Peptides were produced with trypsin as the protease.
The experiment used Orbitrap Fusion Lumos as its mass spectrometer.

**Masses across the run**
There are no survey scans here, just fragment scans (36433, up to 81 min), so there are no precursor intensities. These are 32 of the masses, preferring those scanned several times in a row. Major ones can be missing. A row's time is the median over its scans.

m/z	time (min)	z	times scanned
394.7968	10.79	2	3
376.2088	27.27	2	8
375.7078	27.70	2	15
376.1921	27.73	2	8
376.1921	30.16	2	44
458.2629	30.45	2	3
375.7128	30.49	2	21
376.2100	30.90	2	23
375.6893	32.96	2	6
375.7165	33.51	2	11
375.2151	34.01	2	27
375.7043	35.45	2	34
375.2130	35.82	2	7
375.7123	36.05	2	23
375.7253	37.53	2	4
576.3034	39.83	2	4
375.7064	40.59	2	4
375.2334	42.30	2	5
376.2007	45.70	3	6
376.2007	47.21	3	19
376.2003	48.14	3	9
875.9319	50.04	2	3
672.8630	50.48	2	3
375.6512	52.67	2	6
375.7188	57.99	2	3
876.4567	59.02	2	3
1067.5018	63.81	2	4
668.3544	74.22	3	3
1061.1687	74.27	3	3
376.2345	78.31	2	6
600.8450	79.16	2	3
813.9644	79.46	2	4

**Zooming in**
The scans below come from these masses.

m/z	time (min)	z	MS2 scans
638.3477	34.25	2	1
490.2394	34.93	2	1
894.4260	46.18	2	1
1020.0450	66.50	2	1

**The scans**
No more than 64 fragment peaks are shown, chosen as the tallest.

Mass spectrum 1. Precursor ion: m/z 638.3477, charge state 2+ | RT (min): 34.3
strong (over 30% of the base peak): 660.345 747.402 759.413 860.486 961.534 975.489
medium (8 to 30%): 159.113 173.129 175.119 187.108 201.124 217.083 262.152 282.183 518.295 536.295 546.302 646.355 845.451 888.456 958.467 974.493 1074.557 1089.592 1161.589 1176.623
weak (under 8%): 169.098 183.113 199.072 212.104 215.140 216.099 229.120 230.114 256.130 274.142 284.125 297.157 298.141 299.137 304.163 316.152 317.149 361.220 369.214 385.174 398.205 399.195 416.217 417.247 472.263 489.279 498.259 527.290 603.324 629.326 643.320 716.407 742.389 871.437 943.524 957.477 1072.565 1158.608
Interpretation: VSQTLTQTIER (highly likely, 90%)
Assignments: 159.113 [a2]; 169.098 [b2-H2O]; 175.119 [y1]; 187.108 [b2]; 297.157 [b3-H2O]; 298.141 [b3-NH3]; 299.137 [internal-SQT-H2O]; 304.163 [y2]; 317.149 [internal-SQT]; 398.205 [b4-H2O]; 416.217 [b4]; 417.247 [y3]; 472.263 [y8-H2O^2+]; 518.295 [y4]; 536.295 [y9-H2O^2+]; 629.326 [y5-NH3]; 646.355 [y5]; 747.402 [y6]; 860.486 [y7]; 943.524 [y8-H2O]; 961.534 [y8]; 1072.565 [y9-NH3]; 1089.592 [y9]; 1158.608 [y10-H2O]; 1176.623 [y10]

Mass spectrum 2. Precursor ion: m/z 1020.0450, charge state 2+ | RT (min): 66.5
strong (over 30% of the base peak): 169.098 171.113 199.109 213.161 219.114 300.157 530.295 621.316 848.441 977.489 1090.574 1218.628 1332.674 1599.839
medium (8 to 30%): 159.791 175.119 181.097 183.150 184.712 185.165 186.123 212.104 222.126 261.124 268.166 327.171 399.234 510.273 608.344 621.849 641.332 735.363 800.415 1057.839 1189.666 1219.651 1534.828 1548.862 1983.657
Interpretation: AGLPTPAVNQIELNPYWR (almost certain, 99%)
Assignments: 169.098 [internal-PA]; 171.113 [internal-GL]; 175.119 [y1]; 181.097 [internal-PT-H2O]; 199.109 [internal-PT]; 212.104 [internal-NP]; 261.124 [internal-PY]; 268.166 [internal-GLP]; 608.344 [b7]; 621.316 [y4]; 735.363 [y5]; 800.415 [y13^2+]; 848.441 [y6]; 977.489 [y7]; 1090.574 [y8]; 1218.628 [y9]; 1332.674 [y10]; 1599.839 [y13]

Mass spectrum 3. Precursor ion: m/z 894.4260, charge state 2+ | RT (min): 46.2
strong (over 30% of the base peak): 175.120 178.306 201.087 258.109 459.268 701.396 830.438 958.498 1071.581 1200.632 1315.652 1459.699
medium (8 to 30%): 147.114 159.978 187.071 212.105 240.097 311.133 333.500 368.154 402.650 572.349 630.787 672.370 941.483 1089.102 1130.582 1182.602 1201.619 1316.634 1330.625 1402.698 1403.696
Interpretation: EGAAGSDEIQEEIANVR (almost certain, 99%)
Assignments: 175.120 [y1]; 187.071 [b2]; 240.097 [b3-H2O]; 258.109 [b3]; 311.133 [b4-H2O]; 368.154 [b5-H2O]; 459.268 [y4]; 572.349 [y5]; 701.396 [y6]; 830.438 [y7]; 958.498 [y8]; 1071.581 [y9]; 1200.632 [y10]; 1315.652 [y11]; 1459.699 [y13]

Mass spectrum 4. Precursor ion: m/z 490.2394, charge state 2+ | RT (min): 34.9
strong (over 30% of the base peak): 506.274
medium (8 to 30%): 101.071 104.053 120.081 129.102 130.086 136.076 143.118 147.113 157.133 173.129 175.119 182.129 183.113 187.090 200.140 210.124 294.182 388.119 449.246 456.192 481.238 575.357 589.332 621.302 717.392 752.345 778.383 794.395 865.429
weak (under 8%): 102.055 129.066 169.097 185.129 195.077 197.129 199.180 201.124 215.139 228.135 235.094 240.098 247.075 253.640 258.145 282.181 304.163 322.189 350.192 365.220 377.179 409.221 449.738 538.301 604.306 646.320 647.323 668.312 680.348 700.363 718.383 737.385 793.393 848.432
Interpretation: QVMDPSFR (almost certain, 99%)
Assignments: 101.071 [a1]; 104.053 [imm M]; 120.081 [imm F]; 175.119 [y1]; 200.140 [a2]; 210.124 [b2-H2O]; 228.135 [b2]; 247.075 [internal-MD]; 253.640 [y4^2+]; 322.189 [y2]; 409.221 [y3]; 456.192 [b4-H2O]; 481.238 [precursor-H2O^2+]; 506.274 [y4]; 621.302 [y5]; 752.345 [y6]

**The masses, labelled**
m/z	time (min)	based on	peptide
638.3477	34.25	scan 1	VSQTLTQTIER
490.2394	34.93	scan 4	QVMDPSFR
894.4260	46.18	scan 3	EGAAGSDEIQEEIANVR
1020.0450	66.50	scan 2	AGLPTPAVNQIELNPYWR